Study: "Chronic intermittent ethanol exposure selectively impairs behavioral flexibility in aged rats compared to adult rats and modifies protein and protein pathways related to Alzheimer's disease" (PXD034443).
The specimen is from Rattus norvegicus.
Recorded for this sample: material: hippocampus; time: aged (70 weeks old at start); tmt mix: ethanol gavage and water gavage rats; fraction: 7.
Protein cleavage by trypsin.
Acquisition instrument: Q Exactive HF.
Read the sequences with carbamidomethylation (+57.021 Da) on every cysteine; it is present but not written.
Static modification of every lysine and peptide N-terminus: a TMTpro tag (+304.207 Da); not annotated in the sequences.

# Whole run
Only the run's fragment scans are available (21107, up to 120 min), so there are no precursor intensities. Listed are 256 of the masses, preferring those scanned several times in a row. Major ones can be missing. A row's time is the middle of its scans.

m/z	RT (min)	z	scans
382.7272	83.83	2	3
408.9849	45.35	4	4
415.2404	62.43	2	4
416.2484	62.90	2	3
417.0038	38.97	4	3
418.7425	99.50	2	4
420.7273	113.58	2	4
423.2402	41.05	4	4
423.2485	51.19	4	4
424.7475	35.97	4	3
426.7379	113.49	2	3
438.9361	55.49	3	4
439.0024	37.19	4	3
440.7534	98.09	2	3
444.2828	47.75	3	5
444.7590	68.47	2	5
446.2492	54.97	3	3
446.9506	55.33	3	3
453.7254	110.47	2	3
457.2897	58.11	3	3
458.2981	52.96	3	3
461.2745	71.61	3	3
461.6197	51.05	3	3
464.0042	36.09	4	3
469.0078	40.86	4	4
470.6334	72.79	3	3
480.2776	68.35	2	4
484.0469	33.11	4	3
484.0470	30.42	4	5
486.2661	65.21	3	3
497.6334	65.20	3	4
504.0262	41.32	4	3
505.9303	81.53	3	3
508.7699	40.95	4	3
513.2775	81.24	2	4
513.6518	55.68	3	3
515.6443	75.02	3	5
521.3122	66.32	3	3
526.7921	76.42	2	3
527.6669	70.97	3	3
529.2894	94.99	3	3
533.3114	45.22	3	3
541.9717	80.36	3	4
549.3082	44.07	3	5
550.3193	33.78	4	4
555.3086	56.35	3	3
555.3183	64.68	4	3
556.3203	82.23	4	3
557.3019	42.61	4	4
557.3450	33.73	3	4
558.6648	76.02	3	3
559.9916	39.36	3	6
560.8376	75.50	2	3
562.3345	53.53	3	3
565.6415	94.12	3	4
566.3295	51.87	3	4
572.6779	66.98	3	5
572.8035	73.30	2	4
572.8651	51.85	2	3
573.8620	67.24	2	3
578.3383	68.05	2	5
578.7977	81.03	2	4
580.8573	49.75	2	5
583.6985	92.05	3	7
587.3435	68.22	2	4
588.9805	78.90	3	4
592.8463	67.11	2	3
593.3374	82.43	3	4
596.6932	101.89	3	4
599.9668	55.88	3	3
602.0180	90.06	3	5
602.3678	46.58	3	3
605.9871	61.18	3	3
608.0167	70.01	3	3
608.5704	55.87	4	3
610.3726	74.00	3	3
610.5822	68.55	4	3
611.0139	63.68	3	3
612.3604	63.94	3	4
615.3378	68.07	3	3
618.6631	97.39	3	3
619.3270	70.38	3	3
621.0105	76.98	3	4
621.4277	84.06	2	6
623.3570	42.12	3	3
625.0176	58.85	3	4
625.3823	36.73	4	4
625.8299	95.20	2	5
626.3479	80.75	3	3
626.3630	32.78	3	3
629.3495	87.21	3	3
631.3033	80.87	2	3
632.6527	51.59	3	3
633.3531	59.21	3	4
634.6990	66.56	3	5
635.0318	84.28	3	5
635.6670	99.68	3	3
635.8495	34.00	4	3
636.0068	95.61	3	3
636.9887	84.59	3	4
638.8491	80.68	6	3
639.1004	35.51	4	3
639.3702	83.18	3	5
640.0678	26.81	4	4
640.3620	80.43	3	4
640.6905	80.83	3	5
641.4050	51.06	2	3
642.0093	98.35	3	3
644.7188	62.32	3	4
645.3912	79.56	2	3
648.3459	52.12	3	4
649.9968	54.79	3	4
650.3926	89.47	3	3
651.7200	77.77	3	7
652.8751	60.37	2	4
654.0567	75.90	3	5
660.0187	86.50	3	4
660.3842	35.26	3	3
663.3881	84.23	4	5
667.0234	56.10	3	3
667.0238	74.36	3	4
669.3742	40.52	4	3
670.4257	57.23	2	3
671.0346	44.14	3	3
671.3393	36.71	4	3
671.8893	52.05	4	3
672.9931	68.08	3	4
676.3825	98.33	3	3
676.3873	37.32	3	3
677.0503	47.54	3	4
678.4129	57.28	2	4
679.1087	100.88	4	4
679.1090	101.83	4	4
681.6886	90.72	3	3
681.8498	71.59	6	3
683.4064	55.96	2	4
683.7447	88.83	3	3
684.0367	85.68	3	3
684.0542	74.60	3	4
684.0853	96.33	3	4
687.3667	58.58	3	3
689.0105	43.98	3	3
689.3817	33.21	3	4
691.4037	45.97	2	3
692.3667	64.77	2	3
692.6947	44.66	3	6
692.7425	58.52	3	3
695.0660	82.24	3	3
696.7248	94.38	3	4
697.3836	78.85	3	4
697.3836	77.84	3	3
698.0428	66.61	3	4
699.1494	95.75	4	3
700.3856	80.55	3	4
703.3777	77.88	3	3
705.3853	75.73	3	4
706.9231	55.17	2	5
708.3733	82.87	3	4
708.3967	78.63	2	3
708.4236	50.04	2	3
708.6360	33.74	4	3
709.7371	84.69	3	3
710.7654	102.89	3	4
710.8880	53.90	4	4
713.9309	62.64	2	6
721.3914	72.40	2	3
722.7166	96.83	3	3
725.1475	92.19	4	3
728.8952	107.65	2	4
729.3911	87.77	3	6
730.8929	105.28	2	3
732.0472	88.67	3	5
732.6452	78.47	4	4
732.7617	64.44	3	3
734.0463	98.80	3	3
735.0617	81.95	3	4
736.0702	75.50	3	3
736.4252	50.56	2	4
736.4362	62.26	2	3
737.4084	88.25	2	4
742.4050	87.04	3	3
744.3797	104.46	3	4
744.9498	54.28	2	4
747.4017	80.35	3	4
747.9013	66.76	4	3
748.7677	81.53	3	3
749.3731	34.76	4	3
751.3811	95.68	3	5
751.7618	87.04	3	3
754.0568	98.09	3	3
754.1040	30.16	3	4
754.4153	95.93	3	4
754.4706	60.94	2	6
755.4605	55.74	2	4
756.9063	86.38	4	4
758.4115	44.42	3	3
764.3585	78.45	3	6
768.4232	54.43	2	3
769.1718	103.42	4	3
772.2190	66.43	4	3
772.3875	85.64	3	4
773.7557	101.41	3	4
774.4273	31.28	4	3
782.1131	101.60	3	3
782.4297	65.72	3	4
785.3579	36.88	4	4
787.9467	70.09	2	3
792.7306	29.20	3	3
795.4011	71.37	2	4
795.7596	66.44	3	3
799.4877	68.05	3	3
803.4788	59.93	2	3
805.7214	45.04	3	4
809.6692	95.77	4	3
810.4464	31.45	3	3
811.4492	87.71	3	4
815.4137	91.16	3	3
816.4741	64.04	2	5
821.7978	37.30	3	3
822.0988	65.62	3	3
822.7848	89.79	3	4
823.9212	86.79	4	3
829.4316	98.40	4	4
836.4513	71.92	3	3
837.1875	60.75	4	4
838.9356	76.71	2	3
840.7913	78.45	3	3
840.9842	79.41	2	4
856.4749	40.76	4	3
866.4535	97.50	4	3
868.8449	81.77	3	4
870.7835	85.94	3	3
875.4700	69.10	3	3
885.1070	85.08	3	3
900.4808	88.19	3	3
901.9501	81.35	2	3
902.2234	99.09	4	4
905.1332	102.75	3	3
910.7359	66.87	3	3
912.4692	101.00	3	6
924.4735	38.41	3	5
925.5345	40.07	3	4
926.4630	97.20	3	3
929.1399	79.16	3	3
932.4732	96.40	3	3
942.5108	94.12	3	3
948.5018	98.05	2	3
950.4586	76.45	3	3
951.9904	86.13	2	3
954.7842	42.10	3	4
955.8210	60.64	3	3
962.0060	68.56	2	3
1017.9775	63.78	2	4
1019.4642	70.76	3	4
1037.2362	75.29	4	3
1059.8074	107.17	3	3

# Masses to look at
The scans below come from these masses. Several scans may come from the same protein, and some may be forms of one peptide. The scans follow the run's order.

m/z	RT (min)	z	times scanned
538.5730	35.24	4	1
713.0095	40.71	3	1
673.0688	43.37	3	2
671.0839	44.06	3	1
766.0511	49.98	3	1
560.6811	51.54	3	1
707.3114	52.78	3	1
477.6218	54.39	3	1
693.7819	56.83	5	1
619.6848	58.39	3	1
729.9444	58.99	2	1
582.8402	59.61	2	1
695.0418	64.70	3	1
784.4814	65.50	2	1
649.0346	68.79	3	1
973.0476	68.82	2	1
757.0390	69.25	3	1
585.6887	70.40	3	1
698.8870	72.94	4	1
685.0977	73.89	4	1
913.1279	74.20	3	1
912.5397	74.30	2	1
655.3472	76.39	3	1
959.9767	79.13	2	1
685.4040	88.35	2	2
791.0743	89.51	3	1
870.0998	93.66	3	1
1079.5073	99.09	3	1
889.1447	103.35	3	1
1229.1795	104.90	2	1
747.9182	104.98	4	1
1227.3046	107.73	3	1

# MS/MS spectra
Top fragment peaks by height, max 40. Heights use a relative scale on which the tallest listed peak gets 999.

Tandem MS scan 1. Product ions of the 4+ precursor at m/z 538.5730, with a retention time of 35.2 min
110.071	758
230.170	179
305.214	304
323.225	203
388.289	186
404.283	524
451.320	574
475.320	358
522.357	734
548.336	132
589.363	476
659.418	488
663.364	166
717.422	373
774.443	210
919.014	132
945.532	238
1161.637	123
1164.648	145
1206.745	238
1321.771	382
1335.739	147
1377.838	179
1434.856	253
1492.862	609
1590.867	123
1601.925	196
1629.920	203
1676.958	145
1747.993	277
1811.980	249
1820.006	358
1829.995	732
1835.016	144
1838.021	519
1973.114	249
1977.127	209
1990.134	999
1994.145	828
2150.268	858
Fragment matches:
451.320,y1
522.357,y2
659.418,y3
774.443,y4
1206.745,y5
1321.771,y6
1434.856,y7
1676.958,y9
1747.993,y10
404.283,b1
475.320,b2
589.363,b3
717.422,b4
945.532,b6
1377.838,b7
1492.862,b8
1629.920,b9
1601.925,a9
548.336,internal-DK
663.364,internal-DKD
110.071,imm H
305.214,intact tag
Sequence: VANQLDKDHAK
Posterior probability: 99%

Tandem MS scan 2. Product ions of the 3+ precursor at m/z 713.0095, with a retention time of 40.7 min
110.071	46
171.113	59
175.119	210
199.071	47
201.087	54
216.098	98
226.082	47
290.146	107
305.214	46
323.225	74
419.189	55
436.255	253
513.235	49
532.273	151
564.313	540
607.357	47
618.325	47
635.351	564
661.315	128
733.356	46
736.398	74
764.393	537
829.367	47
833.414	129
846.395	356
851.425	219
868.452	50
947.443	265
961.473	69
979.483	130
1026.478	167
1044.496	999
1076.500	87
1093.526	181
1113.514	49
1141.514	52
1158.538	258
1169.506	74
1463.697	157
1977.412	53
Fragment matches:
175.119,y1
290.146,y2
419.189,y3
532.273,y4
661.315,y5
846.395,y7
947.443,y8
1044.496,y9
1158.538,y10
436.255,b1
564.313,b2
635.351,b3
764.393,b4
851.425,b5
979.483,b6
1093.526,b7
829.367,y7-NH3
1026.478,y9-H2O
1141.514,y10-NH3
618.325,b3-NH3
833.414,b5-H2O
961.473,b6-H2O
1076.500,b7-NH3
607.357,a3
736.398,a4
201.087,internal-AE
216.098,internal-SQ
305.214,intact tag
Sequence: MQAESQNPTNAELEDR
Posterior probability: 99%

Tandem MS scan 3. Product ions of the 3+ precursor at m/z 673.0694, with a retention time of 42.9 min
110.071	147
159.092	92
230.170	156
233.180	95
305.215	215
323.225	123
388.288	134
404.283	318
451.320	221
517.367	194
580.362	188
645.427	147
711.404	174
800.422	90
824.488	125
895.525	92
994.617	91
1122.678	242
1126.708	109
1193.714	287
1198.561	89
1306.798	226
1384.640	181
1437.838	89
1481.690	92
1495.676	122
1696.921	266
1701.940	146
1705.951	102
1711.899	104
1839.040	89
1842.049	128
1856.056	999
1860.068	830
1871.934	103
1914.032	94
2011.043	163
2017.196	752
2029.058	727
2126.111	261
Fragment matches:
451.320,y1
580.362,y2
711.404,y3
824.488,y4
895.525,y5
994.617,b3
1122.678,b4
1193.714,b5
1306.798,b6
1437.838,b7
2017.196,precursor
305.215,intact tag
Sequence: KQEQALMEK
Posterior probability: 99%

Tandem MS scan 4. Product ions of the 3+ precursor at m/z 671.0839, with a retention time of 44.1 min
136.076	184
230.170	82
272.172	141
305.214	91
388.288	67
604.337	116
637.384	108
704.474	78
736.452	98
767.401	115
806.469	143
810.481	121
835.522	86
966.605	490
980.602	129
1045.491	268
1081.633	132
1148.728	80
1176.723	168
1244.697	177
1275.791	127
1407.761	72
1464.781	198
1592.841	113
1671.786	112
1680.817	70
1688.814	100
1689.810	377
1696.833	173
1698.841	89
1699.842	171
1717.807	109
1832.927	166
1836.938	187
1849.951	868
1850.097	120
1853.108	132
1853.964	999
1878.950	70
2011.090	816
Fragment matches:
637.384,y3
736.452,y4
835.522,y5
980.602,b3
1176.723,b5
1275.791,b6
1148.728,a5
305.214,intact tag
Sequence: KENPVVVGEK
Posterior probability: 90%
Apparently also in the isolation window: NQGYYDYVKPR [z=3] - y2 272.172, b3 604.337, y3 704.474, b4 767.401, y5 966.605, b6 1045.491, y6 1081.633, y7 1244.697, y8 1407.761, y9 1464.781, y10 1592.841

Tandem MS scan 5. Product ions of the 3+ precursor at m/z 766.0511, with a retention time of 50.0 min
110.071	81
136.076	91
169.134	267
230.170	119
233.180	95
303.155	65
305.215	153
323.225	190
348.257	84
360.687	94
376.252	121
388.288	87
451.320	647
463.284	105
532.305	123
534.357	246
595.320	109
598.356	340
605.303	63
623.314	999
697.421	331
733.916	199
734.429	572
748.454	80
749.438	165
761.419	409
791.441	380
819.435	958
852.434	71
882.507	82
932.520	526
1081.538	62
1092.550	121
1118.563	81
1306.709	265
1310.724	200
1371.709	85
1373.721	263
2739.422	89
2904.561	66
Fragment matches:
451.320,y1
598.356,y2
761.419,y3
376.252,b1
463.284,b2
623.314,b3
819.435,b5
932.520,b6
1092.550,b7
534.357,y2-CH4SO
697.421,y3-CH4SO
882.507,y5-CH4SO
605.303,b3-H2O
348.257,a1
595.320,a3
791.441,a5
136.076,imm Y
305.215,intact tag
Sequence: ASCPVLCSGNGQYM[+15.9949]K
Posterior probability: 99%

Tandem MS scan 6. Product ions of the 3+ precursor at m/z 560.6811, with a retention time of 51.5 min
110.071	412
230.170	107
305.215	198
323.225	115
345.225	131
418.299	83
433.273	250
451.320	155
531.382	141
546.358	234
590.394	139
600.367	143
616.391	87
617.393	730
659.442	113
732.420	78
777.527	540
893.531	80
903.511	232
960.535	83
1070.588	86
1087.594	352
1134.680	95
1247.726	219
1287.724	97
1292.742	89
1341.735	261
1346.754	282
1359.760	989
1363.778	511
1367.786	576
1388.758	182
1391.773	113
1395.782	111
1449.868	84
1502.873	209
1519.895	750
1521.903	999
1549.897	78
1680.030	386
Fragment matches:
451.320,y1
777.527,y4
1134.680,y7
433.273,b1
546.358,b2
659.442,b3
903.511,b5
960.535,b6
590.394,y2-NH3
1680.030,precursor
305.215,intact tag
Sequence: QLLEDGIRK
Posterior probability: 99%

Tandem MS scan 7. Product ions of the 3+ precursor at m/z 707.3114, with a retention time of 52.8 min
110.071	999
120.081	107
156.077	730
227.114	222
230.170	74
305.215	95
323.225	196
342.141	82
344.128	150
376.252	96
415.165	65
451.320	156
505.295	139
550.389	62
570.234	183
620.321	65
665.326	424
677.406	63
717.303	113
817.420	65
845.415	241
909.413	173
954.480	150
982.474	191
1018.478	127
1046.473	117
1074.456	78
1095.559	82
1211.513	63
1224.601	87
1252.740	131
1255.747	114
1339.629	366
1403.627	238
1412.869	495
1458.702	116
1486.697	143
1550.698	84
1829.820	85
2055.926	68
Fragment matches:
156.077,y1
227.114,y2
342.141,y3
570.234,y5
717.303,y6
1074.456,y9
1211.513,y10
376.252,b1
505.295,b2
665.326,b3
909.413,b5
1046.473,b6
1403.627,b9
1550.698,b10
845.415,b5-CH4SO
982.474,b6-CH4SO
1095.559,b7-CH4SO
1224.601,b8-CH4SO
1339.629,b9-CH4SO
1486.697,b10-CH4SO
1829.820,b13-CH4SO
1018.478,a6
344.128,internal-PMD
415.165,internal-PMDA
110.071,imm H
120.081,imm F
305.215,intact tag
Sequence: AECPM[+15.9949]HLEDFPMDAH
Posterior probability: 95%
Alternative assignments: AECP[+15.9949]MHLEDFPMDAH - 5%

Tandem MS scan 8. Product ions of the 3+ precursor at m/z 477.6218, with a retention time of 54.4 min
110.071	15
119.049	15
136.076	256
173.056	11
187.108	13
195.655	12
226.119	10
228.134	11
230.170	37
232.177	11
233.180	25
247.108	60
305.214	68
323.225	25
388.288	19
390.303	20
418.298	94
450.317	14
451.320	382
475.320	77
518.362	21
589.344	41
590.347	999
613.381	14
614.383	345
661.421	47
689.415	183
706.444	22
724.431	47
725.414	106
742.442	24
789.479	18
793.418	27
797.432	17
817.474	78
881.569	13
Fragment matches:
451.320,y1
614.383,y2
742.442,y3
418.298,b1
475.320,b2
590.347,b3
689.415,b4
817.474,b5
724.431,y3-H2O
725.414,y3-NH3
390.303,a1
661.421,a4
789.479,a5
173.056,internal-GD
228.134,internal-VQ
136.076,imm Y
305.214,intact tag
Sequence: LGDVQYK
Posterior probability: 99%

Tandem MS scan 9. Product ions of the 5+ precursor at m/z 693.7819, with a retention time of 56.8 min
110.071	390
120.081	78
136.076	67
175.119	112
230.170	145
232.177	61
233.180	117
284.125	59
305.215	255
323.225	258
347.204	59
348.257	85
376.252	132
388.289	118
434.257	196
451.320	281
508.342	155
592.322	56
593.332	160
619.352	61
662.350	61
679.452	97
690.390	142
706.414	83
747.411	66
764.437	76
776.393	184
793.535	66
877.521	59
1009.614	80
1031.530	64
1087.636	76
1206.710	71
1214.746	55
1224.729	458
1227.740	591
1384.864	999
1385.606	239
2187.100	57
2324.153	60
Fragment matches:
175.119,y1
434.257,b1
662.350,b3
776.393,b4
690.390,precursor-NH3(5+)
305.215,intact tag
Sequence: EPMNLASQMNKPGIQEPADKPTR
Posterior probability: 60%

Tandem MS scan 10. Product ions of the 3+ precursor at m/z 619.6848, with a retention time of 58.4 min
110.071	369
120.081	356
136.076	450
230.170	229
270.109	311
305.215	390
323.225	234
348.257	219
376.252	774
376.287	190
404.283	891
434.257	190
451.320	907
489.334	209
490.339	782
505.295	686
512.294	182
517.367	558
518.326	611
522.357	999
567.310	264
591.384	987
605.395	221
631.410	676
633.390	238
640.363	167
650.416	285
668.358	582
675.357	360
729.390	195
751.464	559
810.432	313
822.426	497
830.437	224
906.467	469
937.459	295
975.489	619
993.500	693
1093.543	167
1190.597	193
Fragment matches:
451.320,y1
522.357,y2
650.416,y3
751.464,y4
404.283,b1
517.367,b2
631.410,b3
906.467,b5
993.500,b6
633.390,y3-NH3
975.489,b6-H2O
1190.597,b8-NH3
376.287,a1
305.215,intact tag
Sequence: VLNCDSITQAK
Posterior probability: 99%

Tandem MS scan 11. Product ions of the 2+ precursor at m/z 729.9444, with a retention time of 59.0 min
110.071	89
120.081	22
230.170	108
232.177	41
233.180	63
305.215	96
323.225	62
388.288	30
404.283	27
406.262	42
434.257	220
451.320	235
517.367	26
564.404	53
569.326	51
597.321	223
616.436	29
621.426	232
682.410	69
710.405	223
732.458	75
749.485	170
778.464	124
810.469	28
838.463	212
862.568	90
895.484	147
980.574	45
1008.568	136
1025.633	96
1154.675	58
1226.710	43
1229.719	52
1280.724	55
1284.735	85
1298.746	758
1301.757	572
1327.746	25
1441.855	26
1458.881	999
Fragment matches:
451.320,y1
564.404,y2
621.426,y3
749.485,y4
862.568,y5
1025.633,y6
434.257,b1
597.321,b2
710.405,b3
838.463,b4
895.484,b5
1008.568,b6
732.458,y4-NH3
406.262,a1
569.326,a2
682.410,a3
810.469,a4
980.574,a6
1458.881,precursor
305.215,intact tag
Sequence: EYIQGLK
Posterior probability: 99%

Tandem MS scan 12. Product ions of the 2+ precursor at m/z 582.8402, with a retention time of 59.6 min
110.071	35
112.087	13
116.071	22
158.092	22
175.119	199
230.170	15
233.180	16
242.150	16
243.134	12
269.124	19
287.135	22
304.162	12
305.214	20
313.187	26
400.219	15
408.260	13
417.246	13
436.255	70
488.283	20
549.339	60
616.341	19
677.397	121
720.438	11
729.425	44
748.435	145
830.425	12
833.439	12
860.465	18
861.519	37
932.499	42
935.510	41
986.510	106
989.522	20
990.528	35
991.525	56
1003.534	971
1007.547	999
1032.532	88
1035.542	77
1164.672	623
Fragment matches:
175.119,y1
304.162,y2
417.246,y3
488.283,y4
616.341,y5
729.425,y6
436.255,b1
549.339,b2
677.397,b3
748.435,b4
861.519,b5
158.092,y1-NH3
287.135,y2-NH3
400.219,y3-NH3
408.260,a1
720.438,a4
1164.672,precursor
112.087,imm R-NH3
305.214,intact tag
Sequence: MLQALER
Posterior probability: 55%
Alternative assignments: MLQAIER - 40%

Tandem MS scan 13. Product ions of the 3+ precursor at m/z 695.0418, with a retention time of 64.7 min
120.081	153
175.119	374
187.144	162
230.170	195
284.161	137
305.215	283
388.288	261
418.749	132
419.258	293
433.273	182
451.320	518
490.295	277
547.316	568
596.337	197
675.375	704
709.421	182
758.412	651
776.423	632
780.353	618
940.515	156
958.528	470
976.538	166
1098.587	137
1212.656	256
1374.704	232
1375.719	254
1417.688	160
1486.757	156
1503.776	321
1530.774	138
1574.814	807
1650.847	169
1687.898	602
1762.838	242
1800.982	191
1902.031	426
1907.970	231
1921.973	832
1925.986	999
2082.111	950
Fragment matches:
175.119,y1
418.749,y4(2+)
1098.587,y6
1374.704,y8
1650.847,y10
433.273,b1
596.337,b2
709.421,b3
120.081,imm F
305.215,intact tag
Sequence: QYIFEFDKNDR
Posterior probability: 90%

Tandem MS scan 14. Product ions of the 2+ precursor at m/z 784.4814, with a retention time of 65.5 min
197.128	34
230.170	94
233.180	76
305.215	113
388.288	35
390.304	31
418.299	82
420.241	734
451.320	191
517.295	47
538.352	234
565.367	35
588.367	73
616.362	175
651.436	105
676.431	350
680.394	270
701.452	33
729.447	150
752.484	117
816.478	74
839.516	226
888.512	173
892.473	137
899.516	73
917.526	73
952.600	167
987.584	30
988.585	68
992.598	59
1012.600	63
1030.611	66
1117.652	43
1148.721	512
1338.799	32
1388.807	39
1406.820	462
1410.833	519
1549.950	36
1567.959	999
Fragment matches:
451.320,y1
538.352,y2
651.436,y3
752.484,y4
839.516,y5
952.600,y6
1148.721,y8
420.241,b1
517.295,b2
616.362,b3
729.447,b4
816.478,b5
917.526,b6
1030.611,b7
1117.652,b8
899.516,b6-H2O
1012.600,b7-H2O
588.367,a3
701.452,a4
1567.959,precursor
197.128,internal-PV
305.215,intact tag
Sequence: DPVLSTISK
Posterior probability: 99%
Apparently also in the isolation window: LFDPDPQK [z=2] - b2 565.367, y3 676.431, b3 680.394, y5 888.512, b5 892.473

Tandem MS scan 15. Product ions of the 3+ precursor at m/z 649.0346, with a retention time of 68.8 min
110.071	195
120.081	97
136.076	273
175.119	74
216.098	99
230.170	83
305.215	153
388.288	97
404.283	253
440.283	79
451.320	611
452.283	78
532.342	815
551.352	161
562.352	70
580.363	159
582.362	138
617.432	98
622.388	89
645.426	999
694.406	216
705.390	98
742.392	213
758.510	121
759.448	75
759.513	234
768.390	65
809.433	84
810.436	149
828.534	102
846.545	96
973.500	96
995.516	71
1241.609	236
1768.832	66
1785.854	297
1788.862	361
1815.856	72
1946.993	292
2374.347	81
Fragment matches:
451.320,y1
580.363,y2
694.406,y3
809.433,y4
404.283,b1
532.342,b2
645.426,b3
758.510,b4
562.352,y2-H2O
617.432,a3
216.098,internal-SQ
136.076,imm Y
305.215,intact tag
Sequence: VQLLSQYDNEK
Posterior probability: 99%

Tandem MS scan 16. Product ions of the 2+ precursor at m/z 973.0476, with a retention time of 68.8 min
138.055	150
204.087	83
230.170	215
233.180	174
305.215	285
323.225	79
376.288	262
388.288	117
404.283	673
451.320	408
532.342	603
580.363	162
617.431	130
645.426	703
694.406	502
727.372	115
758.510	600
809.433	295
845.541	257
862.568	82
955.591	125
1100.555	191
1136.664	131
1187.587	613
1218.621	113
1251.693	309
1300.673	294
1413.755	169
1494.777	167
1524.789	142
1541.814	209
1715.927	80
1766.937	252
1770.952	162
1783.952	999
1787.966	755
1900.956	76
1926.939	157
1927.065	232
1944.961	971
The same neutral mass as scan 15, at another charge and at about the same time. Recurring here: scan 15's b1, b2, b3, b4, y1, y2, y3 and y4.
Fragment matches:
451.320,y1
580.363,y2
694.406,y3
809.433,y4
1100.555,y6
1187.587,y7
1300.673,y8
1413.755,y9
1541.814,y10
404.283,b1
532.342,b2
645.426,b3
758.510,b4
845.541,b5
1136.664,b7
1251.693,b8
1494.777,b10
1524.789,y10-NH3
955.591,b6-H2O
376.288,a1
617.431,a3
305.215,intact tag
Sequence: VQLLSQYDNEK
Posterior probability: 99%

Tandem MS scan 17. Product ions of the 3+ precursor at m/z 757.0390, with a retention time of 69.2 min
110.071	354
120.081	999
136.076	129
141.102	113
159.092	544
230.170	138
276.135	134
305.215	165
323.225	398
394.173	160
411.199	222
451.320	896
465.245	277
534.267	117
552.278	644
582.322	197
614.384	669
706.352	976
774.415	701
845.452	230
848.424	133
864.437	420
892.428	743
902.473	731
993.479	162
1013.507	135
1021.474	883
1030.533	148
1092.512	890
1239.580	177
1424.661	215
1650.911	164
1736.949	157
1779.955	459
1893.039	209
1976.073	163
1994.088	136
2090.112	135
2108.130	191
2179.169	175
Fragment matches:
451.320,y1
614.384,y2
774.415,y3
845.452,y4
902.473,y5
1030.533,y6
465.245,b1
552.278,b2
706.352,b4
892.428,b5
1021.474,b6
1092.512,b7
1239.580,b8
1424.661,b10
1013.507,y6-NH3
534.267,b2-H2O
864.437,a5
993.479,a6
276.135,internal-FQ
120.081,imm F
136.076,imm Y
159.092,imm W
305.215,intact tag
Sequence: CSPGWEAFQGACYK
Posterior probability: 99%

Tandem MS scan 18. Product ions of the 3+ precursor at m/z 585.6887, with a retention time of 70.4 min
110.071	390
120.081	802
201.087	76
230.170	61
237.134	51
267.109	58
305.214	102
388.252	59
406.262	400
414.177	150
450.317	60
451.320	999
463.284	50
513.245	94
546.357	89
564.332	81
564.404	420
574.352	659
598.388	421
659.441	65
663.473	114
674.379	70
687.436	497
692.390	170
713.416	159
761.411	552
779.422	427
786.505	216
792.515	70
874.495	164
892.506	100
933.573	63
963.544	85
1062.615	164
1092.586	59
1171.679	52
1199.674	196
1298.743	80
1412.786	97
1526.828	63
Fragment matches:
451.320,y1
564.404,y2
663.473,y3
792.515,y4
463.284,b2
564.332,b3
692.390,b4
779.422,b5
892.506,b6
963.544,b7
1092.586,b8
388.252,y4-NH3(2+)
674.379,b4-H2O
761.411,b5-H2O
874.495,b6-H2O
201.087,internal-AE
305.214,intact tag
Sequence: ASTQSLAEVLK
Posterior probability: 99%

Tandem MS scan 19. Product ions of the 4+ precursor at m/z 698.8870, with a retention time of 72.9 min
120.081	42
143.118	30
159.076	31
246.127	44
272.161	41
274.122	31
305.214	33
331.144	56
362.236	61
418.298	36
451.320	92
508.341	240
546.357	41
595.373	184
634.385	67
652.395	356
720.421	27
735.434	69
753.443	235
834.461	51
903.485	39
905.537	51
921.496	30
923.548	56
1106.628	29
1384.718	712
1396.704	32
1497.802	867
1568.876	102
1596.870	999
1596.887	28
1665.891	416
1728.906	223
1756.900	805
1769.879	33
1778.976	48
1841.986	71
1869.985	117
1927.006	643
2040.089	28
Fragment matches:
451.320,y1
508.341,y2
595.373,y3
652.395,y4
753.443,y5
923.548,y7
362.236,b1
1106.628,b8
1384.718,b10
1497.802,b11
1596.870,b12
1756.900,b13
1869.985,b14
1927.006,b15
2040.089,b16
634.385,y4-H2O
735.434,y5-H2O
905.537,y7-H2O
1568.876,a12
1728.906,a13
1841.986,a14
159.076,internal-TG
246.127,internal-CI-CO
272.161,internal-GLT
274.122,internal-CI
331.144,internal-CIG
305.214,intact tag
Sequence: GPPPARPEYDLVCIGLTGSGK
Posterior probability: 99%

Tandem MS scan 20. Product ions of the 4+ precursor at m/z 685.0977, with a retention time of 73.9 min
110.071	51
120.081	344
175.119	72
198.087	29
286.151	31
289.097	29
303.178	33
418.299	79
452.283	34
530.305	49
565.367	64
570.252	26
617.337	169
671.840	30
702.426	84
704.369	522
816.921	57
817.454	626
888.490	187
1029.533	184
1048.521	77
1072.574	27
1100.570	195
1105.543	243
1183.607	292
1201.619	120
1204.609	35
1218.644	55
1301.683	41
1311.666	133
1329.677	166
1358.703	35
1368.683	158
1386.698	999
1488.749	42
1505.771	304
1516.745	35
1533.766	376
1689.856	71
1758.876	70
Fragment matches:
175.119,y1
303.178,y2
530.305,y4
617.337,y5
704.369,y6
888.490,y8
1048.521,y9
1105.543,y10
1204.609,y11
452.283,b1
565.367,b2
702.426,b3
817.454,b4
1029.533,b6
1100.570,b7
1201.619,b8
1329.677,b9
1386.698,b10
1533.766,b11
816.921,b12(2+)
1689.856,b13
286.151,y2-NH3
1183.607,b8-H2O
1311.666,b9-H2O
1368.683,b10-H2O
1516.745,b11-NH3
1072.574,a7
1301.683,a9
1358.703,a10
1505.771,a11
289.097,internal-GCA
570.252,internal-PDATQG
110.071,imm H
120.081,imm F
Sequence: FLHDPDATQGFVGCALSSNIQR
Posterior probability: 99%

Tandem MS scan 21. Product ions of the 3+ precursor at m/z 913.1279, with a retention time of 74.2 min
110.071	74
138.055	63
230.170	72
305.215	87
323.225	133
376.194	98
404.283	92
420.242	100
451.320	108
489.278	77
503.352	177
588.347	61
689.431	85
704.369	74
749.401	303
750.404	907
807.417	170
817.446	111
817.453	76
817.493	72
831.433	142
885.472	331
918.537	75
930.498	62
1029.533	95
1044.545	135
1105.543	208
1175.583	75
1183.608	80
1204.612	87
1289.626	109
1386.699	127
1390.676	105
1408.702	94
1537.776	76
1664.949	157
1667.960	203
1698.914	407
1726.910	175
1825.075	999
Same neutral mass as scan 20, at another charge and at about the same time. Recurring here: that scan's b4, b6, b10, y6, y10 and y11.
Fragment matches:
704.369,y6
1105.543,y10
1204.612,y11
1408.702,y13
817.453,b4
1029.533,b6
1386.699,b10
1183.608,b8-H2O
110.071,imm H
305.215,intact tag
Sequence: FLHDPDATQGFVGCALSSNIQR
Posterior probability: 90%

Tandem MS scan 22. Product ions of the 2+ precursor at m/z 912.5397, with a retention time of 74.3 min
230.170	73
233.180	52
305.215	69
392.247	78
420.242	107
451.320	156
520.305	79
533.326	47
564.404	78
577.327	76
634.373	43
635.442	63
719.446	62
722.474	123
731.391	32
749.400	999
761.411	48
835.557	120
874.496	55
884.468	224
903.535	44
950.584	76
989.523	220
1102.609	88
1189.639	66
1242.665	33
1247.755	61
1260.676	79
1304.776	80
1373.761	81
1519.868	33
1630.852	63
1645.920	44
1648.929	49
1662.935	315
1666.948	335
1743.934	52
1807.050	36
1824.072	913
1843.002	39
Fragment matches:
451.320,y1
564.404,y2
635.442,y3
722.474,y4
835.557,y5
950.584,y6
1247.755,y9
1304.776,y10
392.247,b1
520.305,b2
577.327,b3
761.411,b5
874.496,b6
989.523,b7
1102.609,b8
1189.639,b9
1260.676,b10
1373.761,b11
1242.665,b10-H2O
903.535,precursor-H2O(2+)
1824.072,precursor
305.215,intact tag
Sequence: SQGPSLDISALK
Posterior probability: 99%

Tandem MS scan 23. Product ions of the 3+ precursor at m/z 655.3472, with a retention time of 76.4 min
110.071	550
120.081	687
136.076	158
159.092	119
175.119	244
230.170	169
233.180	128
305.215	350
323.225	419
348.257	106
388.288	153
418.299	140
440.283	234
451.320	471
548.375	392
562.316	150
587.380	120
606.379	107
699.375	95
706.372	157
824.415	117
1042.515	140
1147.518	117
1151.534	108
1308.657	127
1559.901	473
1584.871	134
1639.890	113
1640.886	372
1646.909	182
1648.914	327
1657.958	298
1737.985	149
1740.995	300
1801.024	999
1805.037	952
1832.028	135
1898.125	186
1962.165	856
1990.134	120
Fragment matches: none
Sequence: none found

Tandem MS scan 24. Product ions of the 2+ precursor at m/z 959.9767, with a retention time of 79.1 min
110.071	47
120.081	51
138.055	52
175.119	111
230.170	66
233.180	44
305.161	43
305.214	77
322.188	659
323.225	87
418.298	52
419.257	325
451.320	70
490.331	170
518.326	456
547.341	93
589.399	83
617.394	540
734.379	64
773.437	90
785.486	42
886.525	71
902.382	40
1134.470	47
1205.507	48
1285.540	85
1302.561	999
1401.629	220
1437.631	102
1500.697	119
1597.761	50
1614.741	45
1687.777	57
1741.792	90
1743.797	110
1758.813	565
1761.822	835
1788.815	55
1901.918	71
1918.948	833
Fragment matches:
175.119,y1
322.188,y2
902.382,y7
1134.470,y9
1205.507,y10
1302.561,y11
1401.629,y12
1500.697,y13
419.257,b1
518.326,b2
617.394,b3
785.486,b5
886.525,b6
1597.761,b12
305.161,y2-NH3
1285.540,y11-NH3
490.331,a2
589.399,a3
1918.948,precursor
120.081,imm F
305.214,intact tag
Sequence: NVVPATMSACFDFR
Posterior probability: 99%

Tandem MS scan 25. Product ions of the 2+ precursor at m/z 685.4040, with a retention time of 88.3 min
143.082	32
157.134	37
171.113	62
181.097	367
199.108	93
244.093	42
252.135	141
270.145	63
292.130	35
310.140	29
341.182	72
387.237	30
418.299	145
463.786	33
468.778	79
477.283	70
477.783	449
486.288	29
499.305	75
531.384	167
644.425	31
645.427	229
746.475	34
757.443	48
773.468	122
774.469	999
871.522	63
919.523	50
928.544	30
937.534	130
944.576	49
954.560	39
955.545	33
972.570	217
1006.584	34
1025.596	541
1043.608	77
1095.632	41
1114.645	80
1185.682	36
Fragment matches: none
Sequence: unidentified

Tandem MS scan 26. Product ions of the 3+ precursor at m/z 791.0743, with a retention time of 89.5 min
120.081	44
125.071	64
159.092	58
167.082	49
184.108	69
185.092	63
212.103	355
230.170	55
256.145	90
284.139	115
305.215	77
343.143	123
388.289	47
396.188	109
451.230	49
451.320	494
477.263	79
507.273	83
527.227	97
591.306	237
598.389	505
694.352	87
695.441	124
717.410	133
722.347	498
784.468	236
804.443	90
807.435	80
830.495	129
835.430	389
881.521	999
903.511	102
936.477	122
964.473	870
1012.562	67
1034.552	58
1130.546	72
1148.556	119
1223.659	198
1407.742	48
Fragment matches:
451.320,y1
598.389,y2
784.468,y3
881.521,y4
1012.562,y5
1223.659,y7
1407.742,y9
477.263,b2
591.306,b3
722.347,b4
835.430,b5
964.473,b6
1148.556,b8
1130.546,b8-H2O
694.352,a4
807.435,a5
936.477,a6
167.082,internal-PS-H2O
184.108,internal-PN-CO
185.092,internal-PS
212.103,internal-PN
256.145,internal-PW-CO
284.139,internal-PW
343.143,internal-PNM
396.188,internal-PSPN
527.227,internal-PSPNM
120.081,imm F
159.092,imm W
305.215,intact tag
Sequence: GDNMLEPSPNMPWFK
Posterior probability: 99%

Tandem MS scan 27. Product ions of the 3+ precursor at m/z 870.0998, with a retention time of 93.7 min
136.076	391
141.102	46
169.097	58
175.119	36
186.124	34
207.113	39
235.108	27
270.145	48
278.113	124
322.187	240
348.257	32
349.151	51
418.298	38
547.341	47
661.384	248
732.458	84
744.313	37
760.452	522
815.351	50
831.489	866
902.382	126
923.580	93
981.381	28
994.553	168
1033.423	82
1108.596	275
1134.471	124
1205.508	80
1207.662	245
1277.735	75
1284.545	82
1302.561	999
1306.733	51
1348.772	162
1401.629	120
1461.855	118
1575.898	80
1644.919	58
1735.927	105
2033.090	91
Compared with scan 24, this peptide measures about 689.34 Da heavier. Recurring here: scan 24's y1, y2, y7, y9, y10, y11 and y12. Shifted by that mass: that scan's b1 to 1108.596 (b8 here), b2 to 1207.662 (b9 here), b3 to 1306.733 (b10 here).
Fragment matches:
175.119,y1
322.187,y2
744.313,y5
815.351,y6
902.382,y7
1033.423,y8
1134.471,y9
1205.508,y10
1302.561,y11
1401.629,y12
418.298,b1
547.341,b2
661.384,b4
760.452,b5
831.489,b6
994.553,b7
1108.596,b8
1207.662,b9
1306.733,b10
1284.545,y11-H2O
732.458,a5
141.102,internal-PA-CO
169.097,internal-PA
207.113,internal-AY-CO
235.108,internal-AY
270.145,internal-PAT
278.113,internal-YN
349.151,internal-AYN
136.076,imm Y
Sequence: LEGGVAYNVVPATMSACFDFR
Posterior probability: 99%

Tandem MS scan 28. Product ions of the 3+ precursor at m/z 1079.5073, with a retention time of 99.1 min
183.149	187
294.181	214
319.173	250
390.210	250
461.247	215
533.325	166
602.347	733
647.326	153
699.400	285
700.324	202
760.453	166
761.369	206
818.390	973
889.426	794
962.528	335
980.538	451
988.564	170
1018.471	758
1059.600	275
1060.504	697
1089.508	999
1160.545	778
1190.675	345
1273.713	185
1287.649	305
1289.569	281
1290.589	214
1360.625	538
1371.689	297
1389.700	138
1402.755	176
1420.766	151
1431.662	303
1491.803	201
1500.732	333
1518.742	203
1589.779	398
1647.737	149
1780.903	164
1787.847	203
Fragment matches:
319.173,y3
390.210,y4
461.247,y5
647.326,y6
761.369,y7
818.390,y8
889.426,y9
1018.471,y10
1089.508,y11
1160.545,y12
1360.625,y14
1431.662,y15
1647.737,y17
533.325,b2
700.324,b3
1389.700,b10
1518.742,b11
1589.779,b12
602.347,b3-H3PO4
699.400,b4-H3PO4
980.538,b7-H3PO4
1060.504,b7-H2O
1190.675,b9-H3PO4
1371.689,b10-H2O
1420.766,b11-H3PO4
1500.732,b11-H2O
1491.803,b12-H3PO4
1787.847,b14-H2O
Sequence: LDS[+79.9663]PPPSPITEASEAAEAAEAGNWAASGR
Posterior probability: 99%

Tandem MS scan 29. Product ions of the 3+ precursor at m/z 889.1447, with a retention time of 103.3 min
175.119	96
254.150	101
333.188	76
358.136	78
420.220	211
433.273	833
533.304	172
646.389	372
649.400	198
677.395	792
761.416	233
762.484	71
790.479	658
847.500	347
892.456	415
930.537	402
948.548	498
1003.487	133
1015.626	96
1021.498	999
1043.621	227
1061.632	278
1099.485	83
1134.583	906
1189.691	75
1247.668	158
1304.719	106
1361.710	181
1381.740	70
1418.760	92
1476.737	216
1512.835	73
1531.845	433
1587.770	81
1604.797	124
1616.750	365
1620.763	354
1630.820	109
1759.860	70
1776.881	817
Fragment matches:
175.119,y1
333.188,y3
420.220,y4
533.304,y5
646.389,y6
761.416,y7
892.456,y8
1021.498,y9
1134.583,y10
1247.668,y11
1361.710,y12
1476.737,y13
1604.797,y14
433.273,b1
677.395,b3
790.479,b4
847.500,b5
948.548,b6
1061.632,b7
1189.691,b8
1304.719,b9
1418.760,b10
1531.845,b11
1003.487,y9-H2O
1587.770,y14-NH3
930.537,b6-H2O
1043.621,b7-H2O
649.400,a3
762.484,a4
358.136,internal-QDN
Sequence: QPFLGTLQDNLIEMDILSASR
Posterior probability: 99%

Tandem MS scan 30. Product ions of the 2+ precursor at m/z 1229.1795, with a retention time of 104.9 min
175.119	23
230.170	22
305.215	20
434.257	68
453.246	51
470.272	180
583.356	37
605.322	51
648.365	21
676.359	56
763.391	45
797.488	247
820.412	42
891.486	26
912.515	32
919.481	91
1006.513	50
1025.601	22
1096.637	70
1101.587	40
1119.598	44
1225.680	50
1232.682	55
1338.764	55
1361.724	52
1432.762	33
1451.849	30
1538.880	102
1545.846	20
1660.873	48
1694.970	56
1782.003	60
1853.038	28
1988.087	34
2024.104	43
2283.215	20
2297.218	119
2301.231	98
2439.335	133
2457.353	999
Fragment matches:
175.119,y1
470.272,y4
583.356,y5
797.488,y7
912.515,y8
1025.601,y9
1096.637,y10
1225.680,y11
1338.764,y12
1451.849,y13
1538.880,y14
1694.970,y16
1782.003,y17
1853.038,y18
2024.104,y20
434.257,b1
605.322,b3
676.359,b4
763.391,b5
820.412,b6
919.481,b7
1006.513,b8
1119.598,b9
1232.682,b10
1361.724,b11
1432.762,b12
1545.846,b13
1660.873,b14
1988.087,b17
453.246,y4-NH3
1101.587,b9-H2O
648.365,a4
891.486,a7
2457.353,precursor
305.215,intact tag
Sequence: EGNASGVSLLEALDTILPPTR
Posterior probability: 99%

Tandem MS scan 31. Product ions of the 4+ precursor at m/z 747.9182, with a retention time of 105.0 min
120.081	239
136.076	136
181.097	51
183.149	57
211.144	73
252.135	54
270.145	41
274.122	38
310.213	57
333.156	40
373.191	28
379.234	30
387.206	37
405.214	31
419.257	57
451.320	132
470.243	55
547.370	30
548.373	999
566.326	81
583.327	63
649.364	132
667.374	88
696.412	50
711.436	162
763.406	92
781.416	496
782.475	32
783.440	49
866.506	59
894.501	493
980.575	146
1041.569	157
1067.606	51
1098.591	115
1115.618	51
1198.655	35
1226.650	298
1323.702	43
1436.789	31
Fragment matches:
451.320,y1
548.373,y2
711.436,y3
782.475,y4
980.575,y6
1067.606,y7
419.257,b1
566.326,b2
667.374,b3
781.416,b4
894.501,b5
1041.569,b6
1098.591,b7
1226.650,b8
1323.702,b9
1436.789,b10
649.364,b3-H2O
763.406,b4-H2O
866.506,a5
1198.655,a8
183.149,internal-PL-CO
211.144,internal-PL
252.135,internal-PTA-H2O
270.145,internal-PTA
274.122,internal-CL
310.213,internal-PLV
333.156,internal-FGQ
373.191,internal-LVC
387.206,internal-CLL
470.243,internal-PLVC
583.327,internal-PLVCL
696.412,internal-PLVCLL
120.081,imm F
136.076,imm Y
Sequence: NFTNLFGQPLVCLLSPTAYPK
Posterior probability: 99%

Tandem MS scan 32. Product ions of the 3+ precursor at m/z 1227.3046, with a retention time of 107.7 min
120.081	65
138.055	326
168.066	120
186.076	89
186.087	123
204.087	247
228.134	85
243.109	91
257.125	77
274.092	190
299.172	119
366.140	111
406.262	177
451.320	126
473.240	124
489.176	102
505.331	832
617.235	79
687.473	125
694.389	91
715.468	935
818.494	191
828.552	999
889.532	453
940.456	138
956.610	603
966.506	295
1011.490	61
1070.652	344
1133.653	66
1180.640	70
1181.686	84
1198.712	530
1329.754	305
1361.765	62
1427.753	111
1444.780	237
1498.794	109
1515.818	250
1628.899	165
Fragment matches:
406.262,b1
505.331,b2
715.468,b4
828.552,b5
956.610,b6
1070.652,b7
1198.712,b8
1329.754,b9
1444.780,b10
1515.818,b11
1628.899,b12
1181.686,b8-NH3
1427.753,b10-NH3
1498.794,b11-NH3
687.473,a4
186.087,internal-NA
228.134,internal-IN
243.109,internal-QN
257.125,internal-NAA
299.172,internal-INA
489.176,internal-NQMD
694.389,internal-PIIQNQ
120.081,imm F
Sequence: TVPIIQNQMDALLDFNVNSNELTNGVINAAF
Posterior probability: 90%

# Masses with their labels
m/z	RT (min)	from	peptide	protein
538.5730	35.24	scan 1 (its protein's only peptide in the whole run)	VANQLDKDHAK	Mtss1 (rests on one peptide)
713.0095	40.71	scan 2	MQAESQNPTNAELEDR	Tnks1bp1
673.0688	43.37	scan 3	KQEQALMEK	Fmnl2
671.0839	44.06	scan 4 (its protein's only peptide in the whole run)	KENPVVVGEK	Zfand6 (rests on one peptide)
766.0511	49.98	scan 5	ASCPVLCSGNGQYM[+15.9949]K	Tenm4
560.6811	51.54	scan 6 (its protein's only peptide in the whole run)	QLLEDGIRK	Washc5 (rests on one peptide)
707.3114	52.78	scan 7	AECPM[+15.9949]HLEDFPMDAH (site uncertain)	Gabra2 (or a close relative)
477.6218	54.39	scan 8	LGDVQYK	Tenm4
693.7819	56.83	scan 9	EPMNLASQMNKPGIQEPADKPTR (uncertain)	Scai, if the peptide is right
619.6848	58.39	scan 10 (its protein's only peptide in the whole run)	VLNCDSITQAK	Plxna3 (rests on one peptide)
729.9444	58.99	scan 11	EYIQGLK	Retsat
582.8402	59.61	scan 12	MLQALER (I or L uncertain)	Scai
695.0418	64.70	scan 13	QYIFEFDKNDR	Tenm4
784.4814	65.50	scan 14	DPVLSTISK	Gabra2
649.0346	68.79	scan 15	VQLLSQYDNEK	a variant or close relative of Fmnl2
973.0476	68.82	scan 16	VQLLSQYDNEK	a variant or close relative of Fmnl2
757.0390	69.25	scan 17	CSPGWEAFQGACYK	Bcan
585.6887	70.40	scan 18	ASTQSLAEVLK	Retsat
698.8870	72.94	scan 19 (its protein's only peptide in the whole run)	GPPPARPEYDLVCIGLTGSGK	Arl15 (rests on one peptide)
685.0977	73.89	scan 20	FLHDPDATQGFVGCALSSNIQR	Selenbp1
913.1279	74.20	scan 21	FLHDPDATQGFVGCALSSNIQR	Selenbp1
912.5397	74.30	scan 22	SQGPSLDISALK	a variant or close relative of Fmnl2
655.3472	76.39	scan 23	unknown	-
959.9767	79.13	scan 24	NVVPATMSACFDFR	Acy1a (or a close relative)
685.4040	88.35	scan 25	unknown	-
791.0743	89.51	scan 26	GDNMLEPSPNMPWFK	Eef1a2
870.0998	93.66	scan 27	LEGGVAYNVVPATMSACFDFR	Acy1a (or a close relative)
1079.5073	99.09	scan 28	LDS[+79.9663]PPPSPITEASEAAEAAEAGNWAASGR	Tnks1bp1
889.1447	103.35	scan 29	QPFLGTLQDNLIEMDILSASR	Tenm4
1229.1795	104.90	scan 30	EGNASGVSLLEALDTILPPTR	Eef1a2
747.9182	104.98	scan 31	NFTNLFGQPLVCLLSPTAYPK	Scai
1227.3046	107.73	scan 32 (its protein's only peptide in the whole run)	TVPIIQNQMDALLDFNVNSNELTNGVINAAF	Picalm (rests on one peptide)

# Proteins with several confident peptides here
- Scans 2 and 28: 2 peptides of Tankyrase 1 binding protein 1 (Tnks1bp1, D3ZF26). These scans cover residues 488-516 and 1051-1066 of its 1705 residues.
- Scans 3, 15, 16 and 22: 3 peptides of Formin-like 2 (Fmnl2, A0ABK0LBX3) or of its close relatives.
- Scans 5, 8, 13 and 29: 4 peptides of Teneurin transmembrane protein 4 (Tenm4, A0ABK0LJN5). These scans cover residues 350-370, 690-704, 2037-2047 and 2343-2349 of its 2864 residues.
- Scans 7 and 14: 2 peptides of Gamma-aminobutyric acid receptor subunit alpha-2 (Gabra2, P23576). These scans cover residues 164-178 and 381-389 of its 451 residues. 1 of the peptides could also come from a close relative.
- Scans 11 and 18: 2 peptides of All-trans-retinol 13,14-reductase (Retsat, Q8VHE9). These scans cover residues 174-180 and 236-246 of its 609 residues.
- Scans 12 and 31: 2 peptides of Protein SCAI (Scai, A0A8I6GB80). These scans cover residues 301-307 and 444-464 of its 607 residues. Scan 9 may belong here too.
- Scans 24 and 27: 2 peptides of Aminoacylase-1A (Acy1a, Q6AYS7). These scans cover residues 256-276 of its 408 residues. Each could also come from a close relative.
- Scans 26 and 30: 2 peptides of Elongation factor 1-alpha 2 (Eef1a2, P62632). These scans cover residues 198-212 and 220-240 of its 463 residues.